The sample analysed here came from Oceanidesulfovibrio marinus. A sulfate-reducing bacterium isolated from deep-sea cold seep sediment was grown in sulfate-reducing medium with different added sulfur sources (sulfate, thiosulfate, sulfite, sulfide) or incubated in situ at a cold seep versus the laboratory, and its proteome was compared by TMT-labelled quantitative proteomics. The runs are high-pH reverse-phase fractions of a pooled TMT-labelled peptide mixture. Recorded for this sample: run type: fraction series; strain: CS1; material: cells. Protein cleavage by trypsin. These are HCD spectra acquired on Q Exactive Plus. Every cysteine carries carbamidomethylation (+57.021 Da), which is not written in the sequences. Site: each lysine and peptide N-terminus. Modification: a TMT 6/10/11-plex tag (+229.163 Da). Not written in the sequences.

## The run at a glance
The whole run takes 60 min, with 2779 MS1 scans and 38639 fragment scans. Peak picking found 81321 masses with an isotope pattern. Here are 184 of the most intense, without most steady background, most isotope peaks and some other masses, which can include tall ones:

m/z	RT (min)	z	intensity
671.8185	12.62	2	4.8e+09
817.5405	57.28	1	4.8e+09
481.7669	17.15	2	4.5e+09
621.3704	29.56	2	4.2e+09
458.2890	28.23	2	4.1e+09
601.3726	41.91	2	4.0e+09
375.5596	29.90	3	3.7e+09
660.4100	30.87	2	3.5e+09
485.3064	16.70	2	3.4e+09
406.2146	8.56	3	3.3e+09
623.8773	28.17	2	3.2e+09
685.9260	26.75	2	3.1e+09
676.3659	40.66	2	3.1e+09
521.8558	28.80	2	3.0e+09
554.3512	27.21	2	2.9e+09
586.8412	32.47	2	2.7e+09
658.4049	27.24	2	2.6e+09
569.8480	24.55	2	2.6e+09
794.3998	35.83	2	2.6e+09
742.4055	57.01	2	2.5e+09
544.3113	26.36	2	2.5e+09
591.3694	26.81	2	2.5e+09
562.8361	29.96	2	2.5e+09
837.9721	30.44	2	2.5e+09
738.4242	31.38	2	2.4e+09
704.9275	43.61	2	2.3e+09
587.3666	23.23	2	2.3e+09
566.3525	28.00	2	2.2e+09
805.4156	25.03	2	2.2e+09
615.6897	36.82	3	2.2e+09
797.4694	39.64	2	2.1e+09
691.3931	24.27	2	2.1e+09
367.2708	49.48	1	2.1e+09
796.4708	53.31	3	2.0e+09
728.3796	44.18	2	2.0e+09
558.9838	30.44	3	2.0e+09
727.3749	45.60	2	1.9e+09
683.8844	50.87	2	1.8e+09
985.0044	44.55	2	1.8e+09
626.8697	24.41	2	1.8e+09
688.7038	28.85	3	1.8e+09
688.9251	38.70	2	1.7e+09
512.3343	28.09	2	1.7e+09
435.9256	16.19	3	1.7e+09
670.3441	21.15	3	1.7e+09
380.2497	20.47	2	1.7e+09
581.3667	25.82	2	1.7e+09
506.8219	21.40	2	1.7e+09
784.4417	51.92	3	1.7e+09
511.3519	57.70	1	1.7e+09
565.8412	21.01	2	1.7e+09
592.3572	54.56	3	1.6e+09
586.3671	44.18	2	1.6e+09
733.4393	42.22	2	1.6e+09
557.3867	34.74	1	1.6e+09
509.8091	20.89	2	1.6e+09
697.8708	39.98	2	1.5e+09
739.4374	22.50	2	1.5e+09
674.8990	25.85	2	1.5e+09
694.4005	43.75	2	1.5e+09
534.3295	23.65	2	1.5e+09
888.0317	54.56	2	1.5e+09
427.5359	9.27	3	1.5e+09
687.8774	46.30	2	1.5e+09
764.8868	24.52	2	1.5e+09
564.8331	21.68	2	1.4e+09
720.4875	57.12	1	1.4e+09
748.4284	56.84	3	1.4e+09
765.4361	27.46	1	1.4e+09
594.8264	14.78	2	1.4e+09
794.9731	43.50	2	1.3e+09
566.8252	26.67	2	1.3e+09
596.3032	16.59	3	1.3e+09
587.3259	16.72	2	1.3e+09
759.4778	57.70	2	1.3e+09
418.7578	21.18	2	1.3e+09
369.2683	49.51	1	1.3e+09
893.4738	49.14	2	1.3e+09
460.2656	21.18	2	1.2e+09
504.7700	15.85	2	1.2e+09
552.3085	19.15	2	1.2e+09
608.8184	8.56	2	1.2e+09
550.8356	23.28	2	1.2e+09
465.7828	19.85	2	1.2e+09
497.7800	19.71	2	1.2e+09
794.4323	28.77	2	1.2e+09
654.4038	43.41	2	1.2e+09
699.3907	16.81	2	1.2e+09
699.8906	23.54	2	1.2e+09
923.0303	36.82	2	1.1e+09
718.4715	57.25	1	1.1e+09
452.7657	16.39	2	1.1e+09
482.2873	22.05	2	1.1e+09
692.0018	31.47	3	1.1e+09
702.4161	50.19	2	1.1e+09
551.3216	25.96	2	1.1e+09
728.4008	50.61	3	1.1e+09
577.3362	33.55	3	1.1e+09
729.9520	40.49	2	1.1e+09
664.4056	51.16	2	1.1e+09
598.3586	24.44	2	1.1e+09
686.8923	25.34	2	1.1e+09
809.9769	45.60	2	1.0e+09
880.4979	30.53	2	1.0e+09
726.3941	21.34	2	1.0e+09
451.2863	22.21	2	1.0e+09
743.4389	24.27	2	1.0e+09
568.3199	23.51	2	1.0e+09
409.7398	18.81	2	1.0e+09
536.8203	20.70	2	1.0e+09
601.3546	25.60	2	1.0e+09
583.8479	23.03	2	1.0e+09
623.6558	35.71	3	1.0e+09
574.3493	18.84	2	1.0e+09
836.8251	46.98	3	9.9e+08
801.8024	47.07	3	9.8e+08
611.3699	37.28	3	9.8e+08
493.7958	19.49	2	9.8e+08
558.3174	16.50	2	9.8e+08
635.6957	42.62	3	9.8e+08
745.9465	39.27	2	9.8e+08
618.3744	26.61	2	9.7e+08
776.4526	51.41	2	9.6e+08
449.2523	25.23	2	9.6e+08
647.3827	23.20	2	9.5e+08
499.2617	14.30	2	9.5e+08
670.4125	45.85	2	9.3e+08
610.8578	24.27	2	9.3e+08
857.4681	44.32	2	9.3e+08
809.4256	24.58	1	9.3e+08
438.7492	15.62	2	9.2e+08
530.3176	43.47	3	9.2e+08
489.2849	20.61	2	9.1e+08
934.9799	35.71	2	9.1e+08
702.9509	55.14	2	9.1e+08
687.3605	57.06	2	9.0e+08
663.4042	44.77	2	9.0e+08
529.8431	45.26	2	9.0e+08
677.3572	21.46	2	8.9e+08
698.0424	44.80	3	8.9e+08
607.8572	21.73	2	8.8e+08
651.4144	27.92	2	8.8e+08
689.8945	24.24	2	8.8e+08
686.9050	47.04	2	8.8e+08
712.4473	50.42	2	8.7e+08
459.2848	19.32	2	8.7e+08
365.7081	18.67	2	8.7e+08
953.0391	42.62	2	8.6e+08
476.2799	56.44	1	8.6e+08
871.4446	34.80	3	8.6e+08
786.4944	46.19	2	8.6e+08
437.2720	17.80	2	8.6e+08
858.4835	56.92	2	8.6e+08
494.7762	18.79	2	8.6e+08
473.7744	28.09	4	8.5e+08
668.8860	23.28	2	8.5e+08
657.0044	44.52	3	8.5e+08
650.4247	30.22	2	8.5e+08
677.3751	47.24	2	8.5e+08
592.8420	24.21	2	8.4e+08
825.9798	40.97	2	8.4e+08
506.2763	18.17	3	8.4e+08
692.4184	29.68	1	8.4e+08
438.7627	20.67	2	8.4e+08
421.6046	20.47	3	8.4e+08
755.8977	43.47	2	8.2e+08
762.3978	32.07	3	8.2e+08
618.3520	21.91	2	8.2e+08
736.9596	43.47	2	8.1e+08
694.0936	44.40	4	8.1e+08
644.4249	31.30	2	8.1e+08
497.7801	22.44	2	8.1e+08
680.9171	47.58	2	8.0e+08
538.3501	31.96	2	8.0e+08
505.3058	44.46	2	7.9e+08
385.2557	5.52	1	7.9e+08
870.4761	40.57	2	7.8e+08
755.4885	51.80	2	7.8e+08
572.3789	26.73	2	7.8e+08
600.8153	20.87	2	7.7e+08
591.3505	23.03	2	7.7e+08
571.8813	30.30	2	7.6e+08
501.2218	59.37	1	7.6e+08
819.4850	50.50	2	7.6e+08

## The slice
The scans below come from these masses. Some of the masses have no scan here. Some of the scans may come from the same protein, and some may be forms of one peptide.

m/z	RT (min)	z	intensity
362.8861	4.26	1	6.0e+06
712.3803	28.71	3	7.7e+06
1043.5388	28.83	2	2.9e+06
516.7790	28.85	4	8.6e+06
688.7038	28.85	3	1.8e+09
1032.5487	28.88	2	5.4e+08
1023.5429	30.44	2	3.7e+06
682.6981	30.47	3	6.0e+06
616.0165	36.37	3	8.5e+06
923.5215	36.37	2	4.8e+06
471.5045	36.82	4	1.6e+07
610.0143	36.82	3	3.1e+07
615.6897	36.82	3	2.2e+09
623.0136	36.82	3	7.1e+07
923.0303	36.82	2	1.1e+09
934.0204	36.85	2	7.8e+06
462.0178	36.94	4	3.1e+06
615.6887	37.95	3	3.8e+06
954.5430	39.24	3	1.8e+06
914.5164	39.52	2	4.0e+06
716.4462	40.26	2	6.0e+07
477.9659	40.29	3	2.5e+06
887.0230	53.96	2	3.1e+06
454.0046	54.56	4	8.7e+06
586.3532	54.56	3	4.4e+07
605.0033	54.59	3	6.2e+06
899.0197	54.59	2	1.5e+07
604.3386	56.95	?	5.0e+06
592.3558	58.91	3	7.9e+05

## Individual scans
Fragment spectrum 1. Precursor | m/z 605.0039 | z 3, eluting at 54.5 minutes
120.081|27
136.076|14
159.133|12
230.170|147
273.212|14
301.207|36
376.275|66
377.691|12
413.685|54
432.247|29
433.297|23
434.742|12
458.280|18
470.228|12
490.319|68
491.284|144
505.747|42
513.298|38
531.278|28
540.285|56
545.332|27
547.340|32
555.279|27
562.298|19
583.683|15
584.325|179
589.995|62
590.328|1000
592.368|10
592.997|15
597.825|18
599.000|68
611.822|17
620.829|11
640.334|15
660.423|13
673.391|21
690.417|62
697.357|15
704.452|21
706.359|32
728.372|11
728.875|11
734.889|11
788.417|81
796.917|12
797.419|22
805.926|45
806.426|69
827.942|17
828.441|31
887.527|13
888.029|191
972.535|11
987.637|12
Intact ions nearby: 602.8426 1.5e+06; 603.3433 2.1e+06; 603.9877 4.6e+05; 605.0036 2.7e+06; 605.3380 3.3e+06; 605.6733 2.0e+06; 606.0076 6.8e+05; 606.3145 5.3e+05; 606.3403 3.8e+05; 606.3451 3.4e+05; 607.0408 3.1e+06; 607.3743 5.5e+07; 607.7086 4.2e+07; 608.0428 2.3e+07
Best match: no confident match

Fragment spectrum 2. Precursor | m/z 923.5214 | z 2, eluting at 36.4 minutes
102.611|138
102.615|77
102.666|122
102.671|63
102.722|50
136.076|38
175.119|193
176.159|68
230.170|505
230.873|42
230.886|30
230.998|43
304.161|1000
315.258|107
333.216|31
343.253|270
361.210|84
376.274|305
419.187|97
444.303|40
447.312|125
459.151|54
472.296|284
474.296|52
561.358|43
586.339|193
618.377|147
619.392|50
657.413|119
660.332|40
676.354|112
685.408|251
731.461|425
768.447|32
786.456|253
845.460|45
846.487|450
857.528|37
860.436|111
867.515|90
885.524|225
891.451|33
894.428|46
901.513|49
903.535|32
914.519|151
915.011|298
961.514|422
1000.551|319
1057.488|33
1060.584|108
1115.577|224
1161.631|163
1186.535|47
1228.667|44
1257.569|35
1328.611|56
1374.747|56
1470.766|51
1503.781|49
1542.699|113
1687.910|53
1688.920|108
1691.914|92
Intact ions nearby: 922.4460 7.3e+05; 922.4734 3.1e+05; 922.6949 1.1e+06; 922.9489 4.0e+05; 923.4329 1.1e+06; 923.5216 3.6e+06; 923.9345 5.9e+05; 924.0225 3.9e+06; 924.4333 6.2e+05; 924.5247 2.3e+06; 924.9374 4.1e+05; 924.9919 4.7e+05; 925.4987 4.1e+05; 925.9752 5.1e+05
Best match: LENVTVN(deam)DLGNAK, firm
Peak annotations: whole tag (230.170), a1 (315.258), b1 (343.253), y1 (376.274), a2 (444.303), y2 (447.312), b2 (472.296), y3 (561.358), b3 (586.339), y4 (618.377), a4 (657.413), b4 (685.408), y5 (731.461), b5-H2O (768.447), b5 (786.456), y6 (846.487), a6 (857.528), b6-H2O (867.515), b6 (885.524), p-H2O 2+ (914.519), p-NH3 2+ (915.011), y7 (961.514), b7 (1000.551), y8 (1060.584), b8 (1115.577), y9 (1161.631), b9 (1228.667), y11 (1374.747), b12 (1470.766), y12 (1503.781)

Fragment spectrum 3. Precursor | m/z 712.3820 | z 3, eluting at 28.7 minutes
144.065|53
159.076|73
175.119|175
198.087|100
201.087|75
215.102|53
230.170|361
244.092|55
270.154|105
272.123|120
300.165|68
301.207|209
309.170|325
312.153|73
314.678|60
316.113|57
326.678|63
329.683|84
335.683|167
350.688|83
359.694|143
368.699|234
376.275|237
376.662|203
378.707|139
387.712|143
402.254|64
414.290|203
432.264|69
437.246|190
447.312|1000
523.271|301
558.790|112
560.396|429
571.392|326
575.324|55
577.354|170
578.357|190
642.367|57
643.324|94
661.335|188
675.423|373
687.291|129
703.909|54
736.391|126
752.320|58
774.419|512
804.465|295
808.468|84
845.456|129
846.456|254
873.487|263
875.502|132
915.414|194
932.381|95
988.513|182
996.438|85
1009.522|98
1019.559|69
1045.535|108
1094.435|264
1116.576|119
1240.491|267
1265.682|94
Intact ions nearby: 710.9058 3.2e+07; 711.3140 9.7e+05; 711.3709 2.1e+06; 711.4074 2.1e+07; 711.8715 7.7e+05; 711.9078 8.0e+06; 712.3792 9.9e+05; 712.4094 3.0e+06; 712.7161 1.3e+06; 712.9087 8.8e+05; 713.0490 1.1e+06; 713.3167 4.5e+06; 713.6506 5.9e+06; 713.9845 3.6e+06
Best match: ENSTIVDGAGSAEDIKA, firm
Peak annotations: whole tag (230.170), int(DGA) (244.092), int(VDG) (272.123), int(AED) (316.113), y2 (447.312), y3 (560.396), b4-H2O (643.324), b4 (661.335), y4 (675.423), b5 (774.419), y5 (804.465), b6 (873.487), y6 (875.502), b7 (988.513), y8 (1019.559), b8 (1045.535), b9 (1116.576)

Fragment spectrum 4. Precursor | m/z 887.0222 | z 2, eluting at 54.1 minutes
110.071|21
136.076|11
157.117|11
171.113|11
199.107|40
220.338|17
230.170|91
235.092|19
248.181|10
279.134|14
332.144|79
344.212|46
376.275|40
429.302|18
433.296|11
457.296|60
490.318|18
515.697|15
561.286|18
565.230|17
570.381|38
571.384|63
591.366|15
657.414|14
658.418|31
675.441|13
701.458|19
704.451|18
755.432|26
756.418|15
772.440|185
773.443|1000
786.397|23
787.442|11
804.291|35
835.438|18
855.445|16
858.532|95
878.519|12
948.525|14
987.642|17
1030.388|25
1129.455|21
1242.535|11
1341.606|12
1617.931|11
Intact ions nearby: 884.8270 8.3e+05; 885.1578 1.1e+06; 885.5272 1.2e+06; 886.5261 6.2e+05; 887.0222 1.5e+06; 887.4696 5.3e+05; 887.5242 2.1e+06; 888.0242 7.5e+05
Best match: AM(ox)LQD(-h2o)IAVLTGGK, speculative
Peak annotations: whole tag (230.170), y1 (376.275), y2 (433.296), y3 (490.318), y4 (591.366), y5 (704.451), b5 (786.397), y8 (987.642)

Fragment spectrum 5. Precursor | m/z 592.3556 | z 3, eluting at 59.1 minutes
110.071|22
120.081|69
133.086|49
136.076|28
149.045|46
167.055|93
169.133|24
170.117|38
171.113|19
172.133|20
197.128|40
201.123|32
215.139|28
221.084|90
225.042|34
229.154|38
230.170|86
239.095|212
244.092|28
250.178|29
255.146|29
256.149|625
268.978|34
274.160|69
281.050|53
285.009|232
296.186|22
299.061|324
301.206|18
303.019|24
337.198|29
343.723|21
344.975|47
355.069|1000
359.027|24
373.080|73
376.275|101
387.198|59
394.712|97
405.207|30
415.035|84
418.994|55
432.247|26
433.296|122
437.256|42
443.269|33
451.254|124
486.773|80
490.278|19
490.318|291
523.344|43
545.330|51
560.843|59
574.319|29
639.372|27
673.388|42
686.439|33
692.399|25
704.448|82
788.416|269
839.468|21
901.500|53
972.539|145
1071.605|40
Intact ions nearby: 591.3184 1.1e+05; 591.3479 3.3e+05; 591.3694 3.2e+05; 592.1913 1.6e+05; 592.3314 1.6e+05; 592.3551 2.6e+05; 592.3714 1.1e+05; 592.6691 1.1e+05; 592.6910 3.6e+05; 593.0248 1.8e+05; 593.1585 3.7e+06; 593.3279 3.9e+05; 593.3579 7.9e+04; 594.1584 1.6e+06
Best match: AMLQDIAVLTGGK, firm
Peak annotations: whole tag (230.170), y4 2+ (296.186), b1 (301.206), y5-H2O 2+ (343.723), y1 (376.275), b2 (432.247), y2 (433.296), y3 (490.318), b3 (545.330), b4 (673.388), y5-H2O (686.439), y5 (704.448), b5 (788.416), b6 (901.500), b7 (972.539), b8 (1071.605)

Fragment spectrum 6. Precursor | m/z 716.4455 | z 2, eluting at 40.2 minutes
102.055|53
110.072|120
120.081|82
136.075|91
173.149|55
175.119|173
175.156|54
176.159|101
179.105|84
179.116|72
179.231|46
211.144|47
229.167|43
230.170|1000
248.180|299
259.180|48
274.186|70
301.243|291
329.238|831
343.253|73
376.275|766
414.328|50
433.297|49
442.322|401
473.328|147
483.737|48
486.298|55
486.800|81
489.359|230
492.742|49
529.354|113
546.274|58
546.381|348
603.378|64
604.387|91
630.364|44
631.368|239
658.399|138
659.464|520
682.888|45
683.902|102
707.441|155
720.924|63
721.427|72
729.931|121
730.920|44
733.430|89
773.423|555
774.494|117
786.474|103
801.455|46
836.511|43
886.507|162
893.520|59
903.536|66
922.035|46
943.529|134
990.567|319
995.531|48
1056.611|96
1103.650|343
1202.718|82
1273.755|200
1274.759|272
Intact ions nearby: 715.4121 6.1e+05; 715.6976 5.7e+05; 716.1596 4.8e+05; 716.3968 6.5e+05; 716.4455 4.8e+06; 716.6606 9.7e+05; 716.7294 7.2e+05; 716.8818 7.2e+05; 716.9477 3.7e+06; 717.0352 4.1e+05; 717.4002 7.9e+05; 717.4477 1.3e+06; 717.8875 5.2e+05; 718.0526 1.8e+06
Best match: VISEDIGLK, firm
Peak annotations: E immonium (102.055), whole tag (230.170), a1 (301.243), b1 (329.238), y1 (376.275), a2 (414.328), b2 (442.322), y2 (489.359), b3 (529.354), y3 (546.381), b4 (658.399), y4 (659.464), p-H2O 2+ (707.441), b5 (773.423), y5 (774.494), b6 (886.507), y6 (903.536), b7 (943.529), y7 (990.567), b8 (1056.611), y8 (1103.650)

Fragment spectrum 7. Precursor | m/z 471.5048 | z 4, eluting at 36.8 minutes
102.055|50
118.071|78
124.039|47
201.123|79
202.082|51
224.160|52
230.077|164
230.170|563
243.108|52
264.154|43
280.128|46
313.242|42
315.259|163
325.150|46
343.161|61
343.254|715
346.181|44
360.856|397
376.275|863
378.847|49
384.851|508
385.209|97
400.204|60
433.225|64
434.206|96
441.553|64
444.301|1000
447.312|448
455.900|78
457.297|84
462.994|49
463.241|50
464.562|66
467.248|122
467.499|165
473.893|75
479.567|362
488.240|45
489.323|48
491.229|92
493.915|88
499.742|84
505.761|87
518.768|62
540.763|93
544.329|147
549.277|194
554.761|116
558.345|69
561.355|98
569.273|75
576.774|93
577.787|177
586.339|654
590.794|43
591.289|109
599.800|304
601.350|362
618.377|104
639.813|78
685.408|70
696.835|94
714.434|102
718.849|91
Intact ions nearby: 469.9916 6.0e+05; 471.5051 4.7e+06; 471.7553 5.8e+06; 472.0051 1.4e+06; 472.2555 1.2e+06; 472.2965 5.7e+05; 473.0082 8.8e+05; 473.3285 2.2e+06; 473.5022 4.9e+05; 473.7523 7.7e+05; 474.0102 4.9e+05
Relative to scan 2, this peptide measures about 36.96 Da heavier. Shared peaks include that scan's b1, b3, b4, y1, y2, y3 and y4.
Best match: LENVTVNDLGNAK + a calcium ion in place of two protons (+37.947 Da) (site open), good
Peak annotations: E immonium (102.055), int(VT) (201.123), y2 2+ (224.160), whole tag (230.170), int(GNA) (243.108), a1 (315.259), int(ENV-H2O) (325.150), int(ENV) (343.161), b1 (343.254), y1 (376.275), y6-NH3 2+ (434.206), a2 (444.301), y2 (447.312), p-NH3 4+ (467.248), p-NH3 4+ iso1 (467.499), y7-NH3 2+ (491.229), y7 2+ (499.742), y8-NH3 2+ (540.763), y3-NH3 (544.329), y8 2+ (549.277), a3 (558.345), y3 (561.355), b3 (586.339), y9-H2O 2+ (590.794), y9-NH3 2+ (591.289), y9 2+ (599.800), y4-NH3 (601.350), y4 (618.377), b4 (685.408), y5-NH3 (714.434)

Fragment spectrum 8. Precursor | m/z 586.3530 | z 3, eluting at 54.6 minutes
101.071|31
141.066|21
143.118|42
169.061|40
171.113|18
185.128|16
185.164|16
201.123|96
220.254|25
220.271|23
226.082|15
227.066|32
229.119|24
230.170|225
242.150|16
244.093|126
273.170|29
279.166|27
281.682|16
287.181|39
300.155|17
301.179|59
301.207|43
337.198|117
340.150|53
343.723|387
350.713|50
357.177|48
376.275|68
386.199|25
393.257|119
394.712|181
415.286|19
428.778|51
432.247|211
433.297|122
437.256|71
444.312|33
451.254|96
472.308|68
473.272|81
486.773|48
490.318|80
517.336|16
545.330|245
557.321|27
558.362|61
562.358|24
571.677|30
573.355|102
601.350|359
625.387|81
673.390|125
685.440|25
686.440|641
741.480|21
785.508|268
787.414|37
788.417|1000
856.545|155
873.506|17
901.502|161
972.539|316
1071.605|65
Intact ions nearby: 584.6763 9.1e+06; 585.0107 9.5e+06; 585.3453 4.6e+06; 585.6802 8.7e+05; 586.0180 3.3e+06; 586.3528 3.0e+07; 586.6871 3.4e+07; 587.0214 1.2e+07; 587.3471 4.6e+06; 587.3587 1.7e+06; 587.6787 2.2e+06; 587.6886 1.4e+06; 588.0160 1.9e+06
Against scan 5, the neutral mass is about 18.01 Da lighter. Recurring here: that scan's b4, b5, b6, b7, b8, y1, y2 and y3. Moved by the same mass, divided by the ion's charge: that scan's y4 2+ to 287.181, y5 to 686.440.
Best match: AMLQDIAVLT(-h2o)GGK, good
Peak annotations: Q immonium (101.071), int(T(-h2o)G) (141.066), int(AV-CO) (143.118), int(AV) (171.113), int(IA) (185.128), int(DI-CO) (201.123), int(DI) (229.119), whole tag (230.170), int(LQ) (242.150), int(QD) (244.093), y4 2+ (287.181), int(DIA) (300.155), b1 (301.207), y5 2+ (343.723), int(LQD) (357.177), y1 (376.275), y6 2+ (393.257), y2-H2O (415.286), y7 2+ (428.778), b2 (432.247), y2 (433.297), y3-H2O (472.308), y3 (490.318), a3 (517.336), b3 (545.330), y4 (573.355), b4 (673.390), y5 (686.440), y6 (785.508), b5 (788.417), y7 (856.545), a6 (873.506), b6 (901.502), b7 (972.539), b8 (1071.605)

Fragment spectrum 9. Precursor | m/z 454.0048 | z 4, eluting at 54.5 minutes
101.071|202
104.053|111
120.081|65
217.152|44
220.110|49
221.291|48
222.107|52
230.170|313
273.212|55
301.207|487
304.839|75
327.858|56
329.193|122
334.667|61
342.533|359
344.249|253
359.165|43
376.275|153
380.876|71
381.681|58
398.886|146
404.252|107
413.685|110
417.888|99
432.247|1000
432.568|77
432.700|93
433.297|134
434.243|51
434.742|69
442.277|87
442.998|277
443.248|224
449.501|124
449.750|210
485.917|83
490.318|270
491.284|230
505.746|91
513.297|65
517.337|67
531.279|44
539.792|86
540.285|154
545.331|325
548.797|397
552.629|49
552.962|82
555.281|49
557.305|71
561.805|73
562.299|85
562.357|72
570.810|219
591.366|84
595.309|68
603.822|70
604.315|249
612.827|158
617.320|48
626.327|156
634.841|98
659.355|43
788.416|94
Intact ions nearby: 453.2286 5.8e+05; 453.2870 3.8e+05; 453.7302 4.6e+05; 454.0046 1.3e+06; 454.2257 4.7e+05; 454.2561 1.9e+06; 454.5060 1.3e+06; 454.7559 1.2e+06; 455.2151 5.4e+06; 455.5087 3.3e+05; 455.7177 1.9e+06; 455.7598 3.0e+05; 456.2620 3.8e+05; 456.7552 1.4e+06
Best match: none found

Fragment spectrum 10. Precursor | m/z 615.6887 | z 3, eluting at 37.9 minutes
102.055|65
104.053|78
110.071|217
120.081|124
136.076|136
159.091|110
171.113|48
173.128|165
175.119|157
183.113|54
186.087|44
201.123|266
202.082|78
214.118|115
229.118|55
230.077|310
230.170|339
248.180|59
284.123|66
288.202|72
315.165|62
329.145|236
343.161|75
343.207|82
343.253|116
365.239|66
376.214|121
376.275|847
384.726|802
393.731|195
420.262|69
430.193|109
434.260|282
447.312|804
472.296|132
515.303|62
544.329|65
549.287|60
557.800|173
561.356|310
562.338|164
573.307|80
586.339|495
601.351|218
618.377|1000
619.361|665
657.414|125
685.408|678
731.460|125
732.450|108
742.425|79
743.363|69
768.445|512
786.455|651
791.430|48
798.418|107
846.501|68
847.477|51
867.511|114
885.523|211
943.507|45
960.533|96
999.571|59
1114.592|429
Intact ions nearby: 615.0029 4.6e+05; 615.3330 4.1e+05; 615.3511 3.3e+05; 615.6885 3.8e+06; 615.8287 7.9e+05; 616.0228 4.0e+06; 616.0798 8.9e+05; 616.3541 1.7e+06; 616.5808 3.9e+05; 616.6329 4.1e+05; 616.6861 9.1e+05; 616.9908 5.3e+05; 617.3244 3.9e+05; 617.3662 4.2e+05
Against scan 2, this peptide measures about 0.98 Da lighter. The peaks in common include scan 2's b4, b5, b6, y1, y2, y3, y4 and y5. Shifted by that mass: that scan's b7 to 999.571, b8 to 1114.592, y7 to 960.533.
Best match: LENVTVNDLGNAK, firm
Peak annotations: E immonium (102.055), int(LG) (171.113), int(VT-CO) (173.128), int(VT-H2O) (183.113), int(NA) (186.087), int(VT) (201.123), int(ND-CO) (202.082), int(NV) (214.118), int(DL) (229.118), int(ND) (230.077), whole tag (230.170), int(NVT) (315.165), int(VND) (329.145), int(ENV) (343.161), b1 (343.253), y1 (376.275), int(TVND) (430.193), y2 (447.312), b2 (472.296), y3-NH3 (544.329), y3 (561.356), b3 (586.339), y4-NH3 (601.351), y4 (618.377), a4 (657.414), b4 (685.408), y5 (731.460), b5-H2O (768.445), b5 (786.455), b6-H2O (867.511), b6 (885.523), y7-NH3 (943.507), y7 (960.533), b7 (999.571), b8 (1114.592)

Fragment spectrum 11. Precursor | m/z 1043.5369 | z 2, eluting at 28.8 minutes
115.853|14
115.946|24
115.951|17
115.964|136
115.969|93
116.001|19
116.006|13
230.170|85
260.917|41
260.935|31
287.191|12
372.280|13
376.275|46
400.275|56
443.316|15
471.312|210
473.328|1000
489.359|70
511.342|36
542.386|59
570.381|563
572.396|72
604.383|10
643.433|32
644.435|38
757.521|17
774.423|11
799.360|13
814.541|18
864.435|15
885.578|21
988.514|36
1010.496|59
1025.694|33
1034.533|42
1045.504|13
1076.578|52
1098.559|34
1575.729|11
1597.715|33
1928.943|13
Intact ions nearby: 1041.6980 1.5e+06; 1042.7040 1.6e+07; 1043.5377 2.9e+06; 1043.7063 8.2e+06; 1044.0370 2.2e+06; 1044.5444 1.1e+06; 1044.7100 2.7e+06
Best match: ENSTIVDGAGSAEDIK, carrying a sodium ion in place of a proton (+21.982 Da) at an undetermined site, tentative
Peak annotations: whole tag (230.170), y1 (376.275), y2 (489.359), y3 (604.383), b5 (774.423), y15 2+ (864.435), b7 (988.514), p-H2O 2+ (1034.533), y9 (1098.559), b14 (1597.715)

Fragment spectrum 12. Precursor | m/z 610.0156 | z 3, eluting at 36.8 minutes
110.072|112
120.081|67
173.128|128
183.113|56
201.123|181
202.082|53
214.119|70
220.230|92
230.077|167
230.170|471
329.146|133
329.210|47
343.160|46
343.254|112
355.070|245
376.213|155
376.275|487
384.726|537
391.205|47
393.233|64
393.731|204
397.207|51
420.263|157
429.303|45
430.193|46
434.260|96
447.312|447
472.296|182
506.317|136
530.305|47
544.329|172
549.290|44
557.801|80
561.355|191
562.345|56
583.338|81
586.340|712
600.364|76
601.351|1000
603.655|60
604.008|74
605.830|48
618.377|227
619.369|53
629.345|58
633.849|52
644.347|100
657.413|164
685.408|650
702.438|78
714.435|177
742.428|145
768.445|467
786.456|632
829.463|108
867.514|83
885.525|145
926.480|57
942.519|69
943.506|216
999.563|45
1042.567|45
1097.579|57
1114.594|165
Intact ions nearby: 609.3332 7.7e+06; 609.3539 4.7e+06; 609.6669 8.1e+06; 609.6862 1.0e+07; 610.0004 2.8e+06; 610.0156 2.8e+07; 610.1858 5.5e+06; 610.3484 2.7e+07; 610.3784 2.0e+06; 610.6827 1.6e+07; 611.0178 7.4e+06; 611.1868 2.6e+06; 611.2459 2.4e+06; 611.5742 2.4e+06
Best match: no peptide assigned

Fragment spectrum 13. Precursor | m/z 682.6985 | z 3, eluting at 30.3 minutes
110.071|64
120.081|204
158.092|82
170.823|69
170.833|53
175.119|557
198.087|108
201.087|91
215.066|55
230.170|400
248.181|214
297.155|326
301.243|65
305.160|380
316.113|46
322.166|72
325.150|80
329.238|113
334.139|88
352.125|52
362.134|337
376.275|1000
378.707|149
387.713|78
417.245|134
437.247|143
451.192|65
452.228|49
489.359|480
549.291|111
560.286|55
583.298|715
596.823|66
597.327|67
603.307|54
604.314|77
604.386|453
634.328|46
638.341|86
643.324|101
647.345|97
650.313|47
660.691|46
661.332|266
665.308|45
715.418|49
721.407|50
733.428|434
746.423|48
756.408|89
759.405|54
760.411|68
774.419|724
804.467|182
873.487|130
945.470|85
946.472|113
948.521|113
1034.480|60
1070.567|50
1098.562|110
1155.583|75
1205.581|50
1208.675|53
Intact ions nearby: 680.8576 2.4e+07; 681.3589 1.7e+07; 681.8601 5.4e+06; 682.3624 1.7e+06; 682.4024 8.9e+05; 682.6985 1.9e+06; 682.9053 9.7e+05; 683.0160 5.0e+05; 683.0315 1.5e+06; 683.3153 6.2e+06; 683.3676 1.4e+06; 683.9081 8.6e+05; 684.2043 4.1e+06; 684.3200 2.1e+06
Relative to scan 3, this peptide measures about 89.05 Da lighter. The peaks in common include scan 3's b4, b5 and b6.
Best match: ENSTIVD(-h2o)GAGSAEDIK, good
Peak annotations: int(AE) (201.087), whole tag (230.170), int(AED) (316.113), int(VD(-h2o)GA) (325.150), y1 (376.275), y6-H2O 2+ (437.247), y2 (489.359), b3 (560.286), y3 (604.386), b4-H2O (643.324), b4 (661.332), y4-H2O (715.418), y4 (733.428), a5 (746.423), b5-H2O (756.408), b5 (774.419), y5 (804.467), b6 (873.487), y7 (948.521), a9 (1070.567), b9 (1098.562), b10 (1155.583)

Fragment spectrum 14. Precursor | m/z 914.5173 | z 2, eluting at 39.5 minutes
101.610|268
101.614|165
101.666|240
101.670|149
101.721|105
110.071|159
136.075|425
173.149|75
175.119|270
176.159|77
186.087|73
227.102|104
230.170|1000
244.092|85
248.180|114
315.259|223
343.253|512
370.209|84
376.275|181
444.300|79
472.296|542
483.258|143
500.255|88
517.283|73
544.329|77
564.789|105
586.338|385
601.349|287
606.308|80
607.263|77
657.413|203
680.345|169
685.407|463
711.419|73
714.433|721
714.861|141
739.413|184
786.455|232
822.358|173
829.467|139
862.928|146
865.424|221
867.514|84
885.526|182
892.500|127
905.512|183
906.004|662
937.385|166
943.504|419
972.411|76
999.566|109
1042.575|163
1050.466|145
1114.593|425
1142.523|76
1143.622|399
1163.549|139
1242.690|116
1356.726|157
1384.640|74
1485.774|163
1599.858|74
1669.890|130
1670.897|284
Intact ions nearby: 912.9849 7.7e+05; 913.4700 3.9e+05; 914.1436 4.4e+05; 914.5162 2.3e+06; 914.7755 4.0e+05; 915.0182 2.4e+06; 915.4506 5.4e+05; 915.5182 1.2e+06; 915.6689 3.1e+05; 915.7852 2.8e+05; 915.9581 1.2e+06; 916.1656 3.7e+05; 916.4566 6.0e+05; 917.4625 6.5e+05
Compared with scan 10, the neutral mass is about 17.02 Da lighter. Recurring here: scan 10's b2, b3, b4, b5, b6, b7, b8 and y1. Moved by the same mass: that scan's y3 to 544.329, y4 to 601.349, y5 to 714.433, y7 to 943.504.
Best match: LENVTVNDLGN(-nh3)AK, fair
Peak annotations: whole tag (230.170), int(EN) (244.092), a1 (315.259), b1 (343.253), y1 (376.275), a2 (444.300), b2 (472.296), y3 (544.329), b3 (586.338), y4 (601.349), a4 (657.413), b4 (685.407), y5 (714.433), b5 (786.455), y6 (829.467), b6-H2O (867.514), b6 (885.526), p-H2O 2+ (905.512), p-NH3 2+ (906.004), y7 (943.504), b7 (999.566), y8 (1042.575), b8 (1114.593), y9 (1143.622), y10 (1242.690), y11 (1356.726), y12 (1485.774)

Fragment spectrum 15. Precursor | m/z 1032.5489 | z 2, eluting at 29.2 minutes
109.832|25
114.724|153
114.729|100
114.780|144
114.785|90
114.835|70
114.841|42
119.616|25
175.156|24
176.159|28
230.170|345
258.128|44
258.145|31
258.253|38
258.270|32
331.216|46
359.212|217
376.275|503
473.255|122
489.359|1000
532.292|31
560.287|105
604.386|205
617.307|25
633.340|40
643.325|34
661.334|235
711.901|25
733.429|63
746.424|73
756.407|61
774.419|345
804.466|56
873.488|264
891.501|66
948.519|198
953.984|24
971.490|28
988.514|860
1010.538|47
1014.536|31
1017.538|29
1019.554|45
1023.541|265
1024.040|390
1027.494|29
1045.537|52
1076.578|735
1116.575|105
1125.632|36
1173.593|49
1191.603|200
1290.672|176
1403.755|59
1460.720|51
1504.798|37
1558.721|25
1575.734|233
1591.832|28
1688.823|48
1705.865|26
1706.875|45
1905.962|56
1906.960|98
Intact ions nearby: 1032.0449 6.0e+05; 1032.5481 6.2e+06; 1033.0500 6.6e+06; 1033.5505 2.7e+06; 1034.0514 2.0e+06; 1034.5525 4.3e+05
Relative to scan 13, this peptide measures about 18.01 Da heavier. The peaks in common include scan 13's b5, b6, y1, y2, y3, y4, y5 and y7. Moved by the same mass: scan 13's b9 to 1116.575, b10 to 1173.593.
Best match: ENSTIVDGAGSAEDIK, firm
Peak annotations: whole tag (230.170), a1 (331.216), b1 (359.212), y1 (376.275), b2 (473.255), y2 (489.359), a3 (532.292), b3 (560.287), y3 (604.386), a4 (633.340), b4-H2O (643.325), b4 (661.334), y4 (733.429), a5 (746.424), b5-H2O (756.407), b5 (774.419), y5 (804.466), b6 (873.488), y6 (891.501), y7 (948.519), b7-NH3 (971.490), b7 (988.514), a8 (1017.538), y8 (1019.554), p-H2O 2+ (1023.541), p-NH3 2+ (1024.040), b8 (1045.537), y9 (1076.578), b9 (1116.575), b10 (1173.593), y10 (1191.603), y11 (1290.672), y12 (1403.755), y13 (1504.798), b14 (1575.734), y14 (1591.832), b15 (1688.823), y15 (1705.865), y15 iso1 (1706.875)

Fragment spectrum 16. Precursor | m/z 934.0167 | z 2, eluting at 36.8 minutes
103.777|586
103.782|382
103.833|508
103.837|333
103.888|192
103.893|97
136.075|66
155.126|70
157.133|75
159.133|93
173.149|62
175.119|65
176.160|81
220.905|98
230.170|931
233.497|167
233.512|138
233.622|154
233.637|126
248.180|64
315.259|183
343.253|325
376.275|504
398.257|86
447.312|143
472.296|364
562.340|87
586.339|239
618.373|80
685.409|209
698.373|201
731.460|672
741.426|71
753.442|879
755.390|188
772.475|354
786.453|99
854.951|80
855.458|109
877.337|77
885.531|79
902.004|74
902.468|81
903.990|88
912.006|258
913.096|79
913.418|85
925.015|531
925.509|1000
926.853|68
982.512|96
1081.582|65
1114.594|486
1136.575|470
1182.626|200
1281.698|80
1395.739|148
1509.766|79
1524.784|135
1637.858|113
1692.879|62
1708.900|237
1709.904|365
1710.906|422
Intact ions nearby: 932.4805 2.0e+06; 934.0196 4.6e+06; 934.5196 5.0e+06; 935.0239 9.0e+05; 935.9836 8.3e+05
Compared with scan 10, this peptide measures about 21.97 Da heavier. The peaks in common include scan 10's b3, b4, b5, b6, y1, y2, y4 and y5. Shifted by that mass: that scan's b8 to 1136.575, y7 to 982.512.
Best match: LENVTVNDLGNAK and a sodium ion in place of a proton (+21.982 Da), position not fixed by the fragments, good
Peak annotations: whole tag (230.170), a1 (315.259), b1 (343.253), y1 (376.275), y2 (447.312), b2 (472.296), b3 (586.339), y4 (618.373), b4 (685.409), y11 2+ (698.373), y5 (731.460), b5 (786.453), b6 (885.531), p-H2O 2+ (925.015), p-NH3 2+ (925.509), y7 (982.512), y8 (1081.582), b8 (1136.575), y9 (1182.626), y10 (1281.698), y11 (1395.739), y12 (1524.784)

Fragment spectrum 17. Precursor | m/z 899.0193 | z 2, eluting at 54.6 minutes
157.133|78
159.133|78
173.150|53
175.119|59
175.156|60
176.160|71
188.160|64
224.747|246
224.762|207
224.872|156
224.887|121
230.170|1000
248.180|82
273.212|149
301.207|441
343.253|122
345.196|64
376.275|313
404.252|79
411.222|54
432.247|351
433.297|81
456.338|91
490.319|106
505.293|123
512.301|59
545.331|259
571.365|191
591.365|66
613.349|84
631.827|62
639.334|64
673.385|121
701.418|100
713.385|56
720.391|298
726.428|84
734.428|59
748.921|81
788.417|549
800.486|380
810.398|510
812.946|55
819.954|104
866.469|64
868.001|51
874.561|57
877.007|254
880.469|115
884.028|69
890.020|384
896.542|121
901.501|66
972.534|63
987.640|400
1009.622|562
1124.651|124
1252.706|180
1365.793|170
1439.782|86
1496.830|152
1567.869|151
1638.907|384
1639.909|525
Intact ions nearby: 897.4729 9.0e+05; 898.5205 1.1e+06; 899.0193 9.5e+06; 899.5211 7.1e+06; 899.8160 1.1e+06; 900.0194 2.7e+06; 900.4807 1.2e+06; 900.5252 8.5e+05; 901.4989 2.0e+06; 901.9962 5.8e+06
Best match: no confident match

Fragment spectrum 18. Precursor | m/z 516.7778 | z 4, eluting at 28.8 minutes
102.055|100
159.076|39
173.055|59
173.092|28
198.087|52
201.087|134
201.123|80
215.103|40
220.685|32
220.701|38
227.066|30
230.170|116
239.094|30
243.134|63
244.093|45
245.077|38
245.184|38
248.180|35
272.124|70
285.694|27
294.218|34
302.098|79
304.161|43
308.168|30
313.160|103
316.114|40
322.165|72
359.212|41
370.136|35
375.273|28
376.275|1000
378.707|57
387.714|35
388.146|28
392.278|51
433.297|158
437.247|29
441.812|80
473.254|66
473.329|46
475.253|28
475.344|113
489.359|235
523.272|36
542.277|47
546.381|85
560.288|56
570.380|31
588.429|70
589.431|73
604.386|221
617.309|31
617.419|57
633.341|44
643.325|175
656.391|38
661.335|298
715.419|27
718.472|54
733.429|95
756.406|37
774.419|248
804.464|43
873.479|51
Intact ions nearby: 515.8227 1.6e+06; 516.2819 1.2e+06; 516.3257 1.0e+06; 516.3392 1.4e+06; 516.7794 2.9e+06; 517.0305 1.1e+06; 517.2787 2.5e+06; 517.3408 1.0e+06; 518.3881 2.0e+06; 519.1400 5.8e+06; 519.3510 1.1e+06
The same neutral mass as scan 15, at another charge and at about the same time. Recurring here: scan 15's b4, b5, b6, y1, y2, y3, y4 and y5.
Best match: ENSTIVDGAGSAEDIK, firm
Peak annotations: E immonium (102.055), int(SA) (159.076), int(DG) (173.055), int(AE-CO) (173.092), int(AE) (201.087), int(VD) (215.103), int(ED-H2O) (227.066), whole tag (230.170), int(DGA) (244.093), int(ED) (245.077), y2 2+ (245.184), int(VDG) (272.124), int(AED) (316.114), b1 (359.212), y1 (376.275), y6-H2O 2+ (437.247), b2 (473.254), y2 (489.359), b3-H2O (542.277), b3 (560.288), y3 (604.386), a4 (633.341), b4-H2O (643.325), b4 (661.335), y4-H2O (715.419), y4 (733.429), b5-H2O (756.406), b5 (774.419), y5 (804.464), b6 (873.479)

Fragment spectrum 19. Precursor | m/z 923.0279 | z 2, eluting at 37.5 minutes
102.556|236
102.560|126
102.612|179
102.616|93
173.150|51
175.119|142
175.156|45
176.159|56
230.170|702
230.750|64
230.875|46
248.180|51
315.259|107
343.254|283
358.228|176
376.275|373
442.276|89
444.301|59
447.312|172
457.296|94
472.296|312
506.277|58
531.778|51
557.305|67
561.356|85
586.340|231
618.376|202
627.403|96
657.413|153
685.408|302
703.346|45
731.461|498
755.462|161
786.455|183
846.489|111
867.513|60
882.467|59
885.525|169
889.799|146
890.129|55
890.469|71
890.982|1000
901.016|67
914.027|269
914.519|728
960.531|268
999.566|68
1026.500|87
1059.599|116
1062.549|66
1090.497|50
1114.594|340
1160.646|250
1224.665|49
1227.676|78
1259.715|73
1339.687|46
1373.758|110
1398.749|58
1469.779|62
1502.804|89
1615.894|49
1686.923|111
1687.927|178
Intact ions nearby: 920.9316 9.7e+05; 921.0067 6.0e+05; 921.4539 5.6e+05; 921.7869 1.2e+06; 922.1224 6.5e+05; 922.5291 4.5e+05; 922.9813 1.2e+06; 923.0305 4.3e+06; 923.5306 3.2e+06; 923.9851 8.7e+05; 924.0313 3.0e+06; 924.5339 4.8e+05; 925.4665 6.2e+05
The same neutral mass as scan 10, in a different charge state and at about the same time. The peaks in common include that scan's b7, b8, y1, y2, y3, y4, y5 and y7.
Best match: LENVTVNDLGNAK, firm
Peak annotations: whole tag (230.170), a1 (315.259), b1 (343.254), y1 (376.275), a2 (444.301), y2 (447.312), b2 (472.296), y3 (561.356), b3 (586.340), y4 (618.376), a4 (657.413), b4 (685.408), y5 (731.461), b5 (786.455), y6 (846.489), b6-H2O (867.513), b6 (885.525), p-H2O 2+ (914.027), p-NH3 2+ (914.519), y7 (960.531), b7 (999.566), y8 (1059.599), b8 (1114.594), y9 (1160.646), b9 (1227.676), y10 (1259.715), y11 (1373.758), b11 (1398.749), b12 (1469.779), y12 (1502.804)
Likely interfering peptide: QVGLQPAWDDM(ox)AIR, charge 2, m/z 922.98; its peaks: y1 (175.119), b2 (457.296), y4 (506.277), b4 (627.403), b5 (755.462), y9 (1090.497), b10 (1339.687)

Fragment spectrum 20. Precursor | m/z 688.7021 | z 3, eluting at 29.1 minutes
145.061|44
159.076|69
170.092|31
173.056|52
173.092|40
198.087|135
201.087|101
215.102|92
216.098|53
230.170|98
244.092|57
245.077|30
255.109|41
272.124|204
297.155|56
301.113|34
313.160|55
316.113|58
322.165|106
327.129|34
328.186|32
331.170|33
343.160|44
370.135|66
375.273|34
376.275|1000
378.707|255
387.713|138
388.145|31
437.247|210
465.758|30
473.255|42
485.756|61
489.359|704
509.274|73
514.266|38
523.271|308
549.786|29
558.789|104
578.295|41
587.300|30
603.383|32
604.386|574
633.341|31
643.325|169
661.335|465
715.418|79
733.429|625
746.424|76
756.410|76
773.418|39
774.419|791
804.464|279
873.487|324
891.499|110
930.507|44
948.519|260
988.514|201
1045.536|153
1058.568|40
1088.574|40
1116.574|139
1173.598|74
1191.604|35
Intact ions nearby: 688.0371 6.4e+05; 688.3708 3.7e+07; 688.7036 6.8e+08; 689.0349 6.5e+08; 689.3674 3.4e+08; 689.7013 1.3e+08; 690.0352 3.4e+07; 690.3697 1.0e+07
The same neutral mass as scan 15, at another charge and at about the same time. Shared peaks include scan 15's y1, y2, y3, y4, y5, y6, y7 and y10.
Best match: ENSTIVDGAGSAEDIK, firm
Peak annotations: int(GS) (145.061), int(SA) (159.076), int(DG) (173.056), int(AE-CO) (173.092), int(AGS-H2O) (198.087), int(AE) (201.087), int(VD) (215.102), int(AGS) (216.098), whole tag (230.170), int(DGA) (244.092), int(ED) (245.077), int(VDG) (272.124), int(DGAG) (301.113), int(AED) (316.113), int(IVD) (328.186), int(VDGA) (343.160), y1 (376.275), y6-H2O 2+ (437.247), y7-H2O 2+ (465.758), b2 (473.255), y2 (489.359), y10-H2O 2+ (587.300), y3 (604.386), a4 (633.341), b4-H2O (643.325), b4 (661.335), y4-H2O (715.418), y4 (733.429), a5 (746.424), b5-H2O (756.410), b5 (774.419), y5 (804.464), b6 (873.487), y6 (891.499), y7-H2O (930.507), y7 (948.519), b7 (988.514), b8 (1045.536), y9-H2O (1058.568), a9 (1088.574), b9 (1116.574), b10 (1173.598), y10 (1191.604)

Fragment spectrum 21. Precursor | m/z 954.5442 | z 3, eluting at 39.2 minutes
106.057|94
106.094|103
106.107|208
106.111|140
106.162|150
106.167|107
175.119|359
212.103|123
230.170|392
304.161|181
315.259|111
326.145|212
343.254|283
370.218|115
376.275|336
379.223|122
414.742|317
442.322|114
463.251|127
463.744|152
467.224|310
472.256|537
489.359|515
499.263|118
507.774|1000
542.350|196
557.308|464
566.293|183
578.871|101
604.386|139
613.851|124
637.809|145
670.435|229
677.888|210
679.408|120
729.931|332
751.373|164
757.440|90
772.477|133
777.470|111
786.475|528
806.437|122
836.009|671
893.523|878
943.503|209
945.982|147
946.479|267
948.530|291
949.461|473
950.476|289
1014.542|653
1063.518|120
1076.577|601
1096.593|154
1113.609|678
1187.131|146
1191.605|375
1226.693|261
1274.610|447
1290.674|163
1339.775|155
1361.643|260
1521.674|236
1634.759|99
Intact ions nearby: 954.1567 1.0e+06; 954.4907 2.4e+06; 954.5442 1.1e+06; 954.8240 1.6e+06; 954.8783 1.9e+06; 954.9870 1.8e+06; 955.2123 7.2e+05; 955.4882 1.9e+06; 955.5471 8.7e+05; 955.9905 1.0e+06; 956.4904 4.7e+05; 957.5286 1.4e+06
Relative to scan 20, the neutral mass is about 797.53 Da heavier. Shared peaks include that scan's y1, y2, y3 and y10.
Best match: IVIDKENSTIVDGAGSAEDIK, firm
Peak annotations: whole tag (230.170), a1 (315.259), b1 (343.254), y1 (376.275), b2 (442.322), y2 (489.359), b6 2+ (578.871), y3 (604.386), b4 (670.435), b8 2+ (679.408), b9 2+ (729.931), b10-H2O 2+ (777.470), b10 2+ (786.475), b11 2+ (836.009), b12 2+ (893.523), y9 (1076.577), y17 2+ (1096.593), b19 2+ (1187.131), y10 (1191.605), y11 (1290.674)
Likely interfering peptide: IAQTNADAVILCSPNNPTGQVYER, charge 3, m/z 954.16; its peaks: y1 (175.119), y2 (304.161), y3 (467.224), b3 (542.350), y4 (566.293), y6 (751.373), b5 (757.440), b7 (943.503), b8 (1014.542), y9 (1063.518), b9 (1113.609), b10 (1226.693), y11 (1274.610), b11 (1339.775), y12 (1361.643), y13 (1521.674), y14 (1634.759)

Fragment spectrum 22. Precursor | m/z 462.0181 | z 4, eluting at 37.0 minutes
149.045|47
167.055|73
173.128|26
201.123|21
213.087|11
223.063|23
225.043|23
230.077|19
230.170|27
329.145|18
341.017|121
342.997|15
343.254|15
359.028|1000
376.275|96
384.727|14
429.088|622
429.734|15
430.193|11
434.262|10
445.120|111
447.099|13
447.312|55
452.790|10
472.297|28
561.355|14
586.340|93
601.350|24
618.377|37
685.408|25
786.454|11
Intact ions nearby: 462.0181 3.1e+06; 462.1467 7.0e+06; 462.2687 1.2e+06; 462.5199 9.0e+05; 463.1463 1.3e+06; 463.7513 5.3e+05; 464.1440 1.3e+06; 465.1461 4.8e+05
Same neutral mass as scan 10, in a different charge state. Shared peaks include that scan's b2, b3, b4, b5, y1, y2, y3 and y4.
Best match: LENVTVNDLGNAK, firm
Peak annotations: whole tag (230.170), b1 (343.254), y1 (376.275), y2 (447.312), b2 (472.297), y3 (561.355), b3 (586.340), y4-NH3 (601.350), y4 (618.377), b4 (685.408), b5 (786.454)

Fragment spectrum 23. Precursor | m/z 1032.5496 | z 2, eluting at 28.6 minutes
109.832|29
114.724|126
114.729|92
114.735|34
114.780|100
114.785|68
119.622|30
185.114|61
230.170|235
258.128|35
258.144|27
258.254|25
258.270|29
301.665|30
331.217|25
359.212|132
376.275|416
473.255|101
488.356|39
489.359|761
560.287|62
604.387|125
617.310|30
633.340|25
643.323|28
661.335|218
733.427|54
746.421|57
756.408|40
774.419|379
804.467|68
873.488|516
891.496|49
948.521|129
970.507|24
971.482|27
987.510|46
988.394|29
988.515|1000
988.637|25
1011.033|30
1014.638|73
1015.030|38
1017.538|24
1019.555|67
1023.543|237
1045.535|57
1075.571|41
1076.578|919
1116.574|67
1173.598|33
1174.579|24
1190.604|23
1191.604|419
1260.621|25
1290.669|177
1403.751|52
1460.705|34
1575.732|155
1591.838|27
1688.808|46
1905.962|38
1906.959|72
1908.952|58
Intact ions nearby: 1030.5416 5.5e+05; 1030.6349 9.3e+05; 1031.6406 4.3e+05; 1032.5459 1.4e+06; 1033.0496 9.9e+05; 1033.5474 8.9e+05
The same neutral mass as scan 20, at another charge and at about the same time. Shared peaks include scan 20's y1, y2, y3, y4, y5, y6, y7 and y10.
Best match: ENSTIVDGAGSAEDIK, firm
Peak annotations: whole tag (230.170), a1 (331.217), b1 (359.212), y1 (376.275), b2 (473.255), y2 (489.359), b3 (560.287), y3 (604.387), a4 (633.340), b4-H2O (643.323), b4 (661.335), y4 (733.427), a5 (746.421), b5-H2O (756.408), b5 (774.419), y5 (804.467), b6 (873.488), y6 (891.496), y7 (948.521), b7-H2O (970.507), b7-NH3 (971.482), b7 (988.515), a8 (1017.538), y8 (1019.555), p-H2O 2+ (1023.543), b8 (1045.535), y9 (1076.578), b9 (1116.574), b10 (1173.598), y10-NH3 (1174.579), y10 (1191.604), b11 (1260.621), y11 (1290.669), y12 (1403.751), b13 (1460.705), b14 (1575.732), y14 (1591.838), b15 (1688.808)

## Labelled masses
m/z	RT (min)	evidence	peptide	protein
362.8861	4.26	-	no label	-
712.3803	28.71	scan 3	ENSTIVDGAGSAEDIKA	groL
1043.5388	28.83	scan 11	ENSTIVDGAGSAEDIK, carrying a sodium ion in place of a proton (+21.982 Da) at an undetermined site (only a guess)	groL, if the peptide is right
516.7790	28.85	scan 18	ENSTIVDGAGSAEDIK	groL
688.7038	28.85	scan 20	ENSTIVDGAGSAEDIK	groL
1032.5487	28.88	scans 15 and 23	ENSTIVDGAGSAEDIK	groL
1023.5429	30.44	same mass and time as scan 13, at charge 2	ENSTIVD(-h2o)GAGSAEDIK	groL
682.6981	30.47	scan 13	ENSTIVD(-h2o)GAGSAEDIK	groL
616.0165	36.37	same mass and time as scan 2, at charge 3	LENVTVN(deam)DLGNAK	groL
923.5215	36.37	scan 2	LENVTVN(deam)DLGNAK	groL
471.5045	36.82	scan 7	LENVTVNDLGNAK with a calcium ion in place of two protons (+37.947 Da); the site is not settled	groL
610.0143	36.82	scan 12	no label	-
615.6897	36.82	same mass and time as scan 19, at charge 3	LENVTVNDLGNAK	groL
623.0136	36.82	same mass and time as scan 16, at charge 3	LENVTVNDLGNAK with a sodium ion in place of a proton (+21.982 Da) (unlocalised)	groL
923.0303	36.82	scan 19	LENVTVNDLGNAK	groL
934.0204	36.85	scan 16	LENVTVNDLGNAK with a sodium ion in place of a proton (+21.982 Da); the site is not settled	groL
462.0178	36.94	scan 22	LENVTVNDLGNAK	groL
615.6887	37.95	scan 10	LENVTVNDLGNAK	groL
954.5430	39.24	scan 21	IVIDKENSTIVDGAGSAEDIK	groL
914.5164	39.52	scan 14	LENVTVNDLGN(-nh3)AK (uncertain)	groL, if the peptide is right
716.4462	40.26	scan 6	VISEDIGLK	groL
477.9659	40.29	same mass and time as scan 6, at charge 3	VISEDIGLK	groL
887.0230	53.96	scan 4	AM(ox)LQD(-h2o)IAVLTGGK (only a guess)	groL, if the peptide is right
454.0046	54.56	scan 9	no label	-
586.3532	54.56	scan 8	AMLQDIAVLT(-h2o)GGK	groL
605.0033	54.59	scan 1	no label	-
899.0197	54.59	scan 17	no label	-
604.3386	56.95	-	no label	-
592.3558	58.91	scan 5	AMLQDIAVLTGGK	groL

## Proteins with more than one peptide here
- Scans 2, 3, 5, 6, 7, 8, 10, 13, 15, 16, 18, 19, 20, 21, 22 and 23: 6 peptides of Chaperonin GroEL (groL, A0A6P1ZMB9). These scans cover residues 286-320 and 322-343 of its 548 residues. Scans 4, 11 and 14 may belong here too.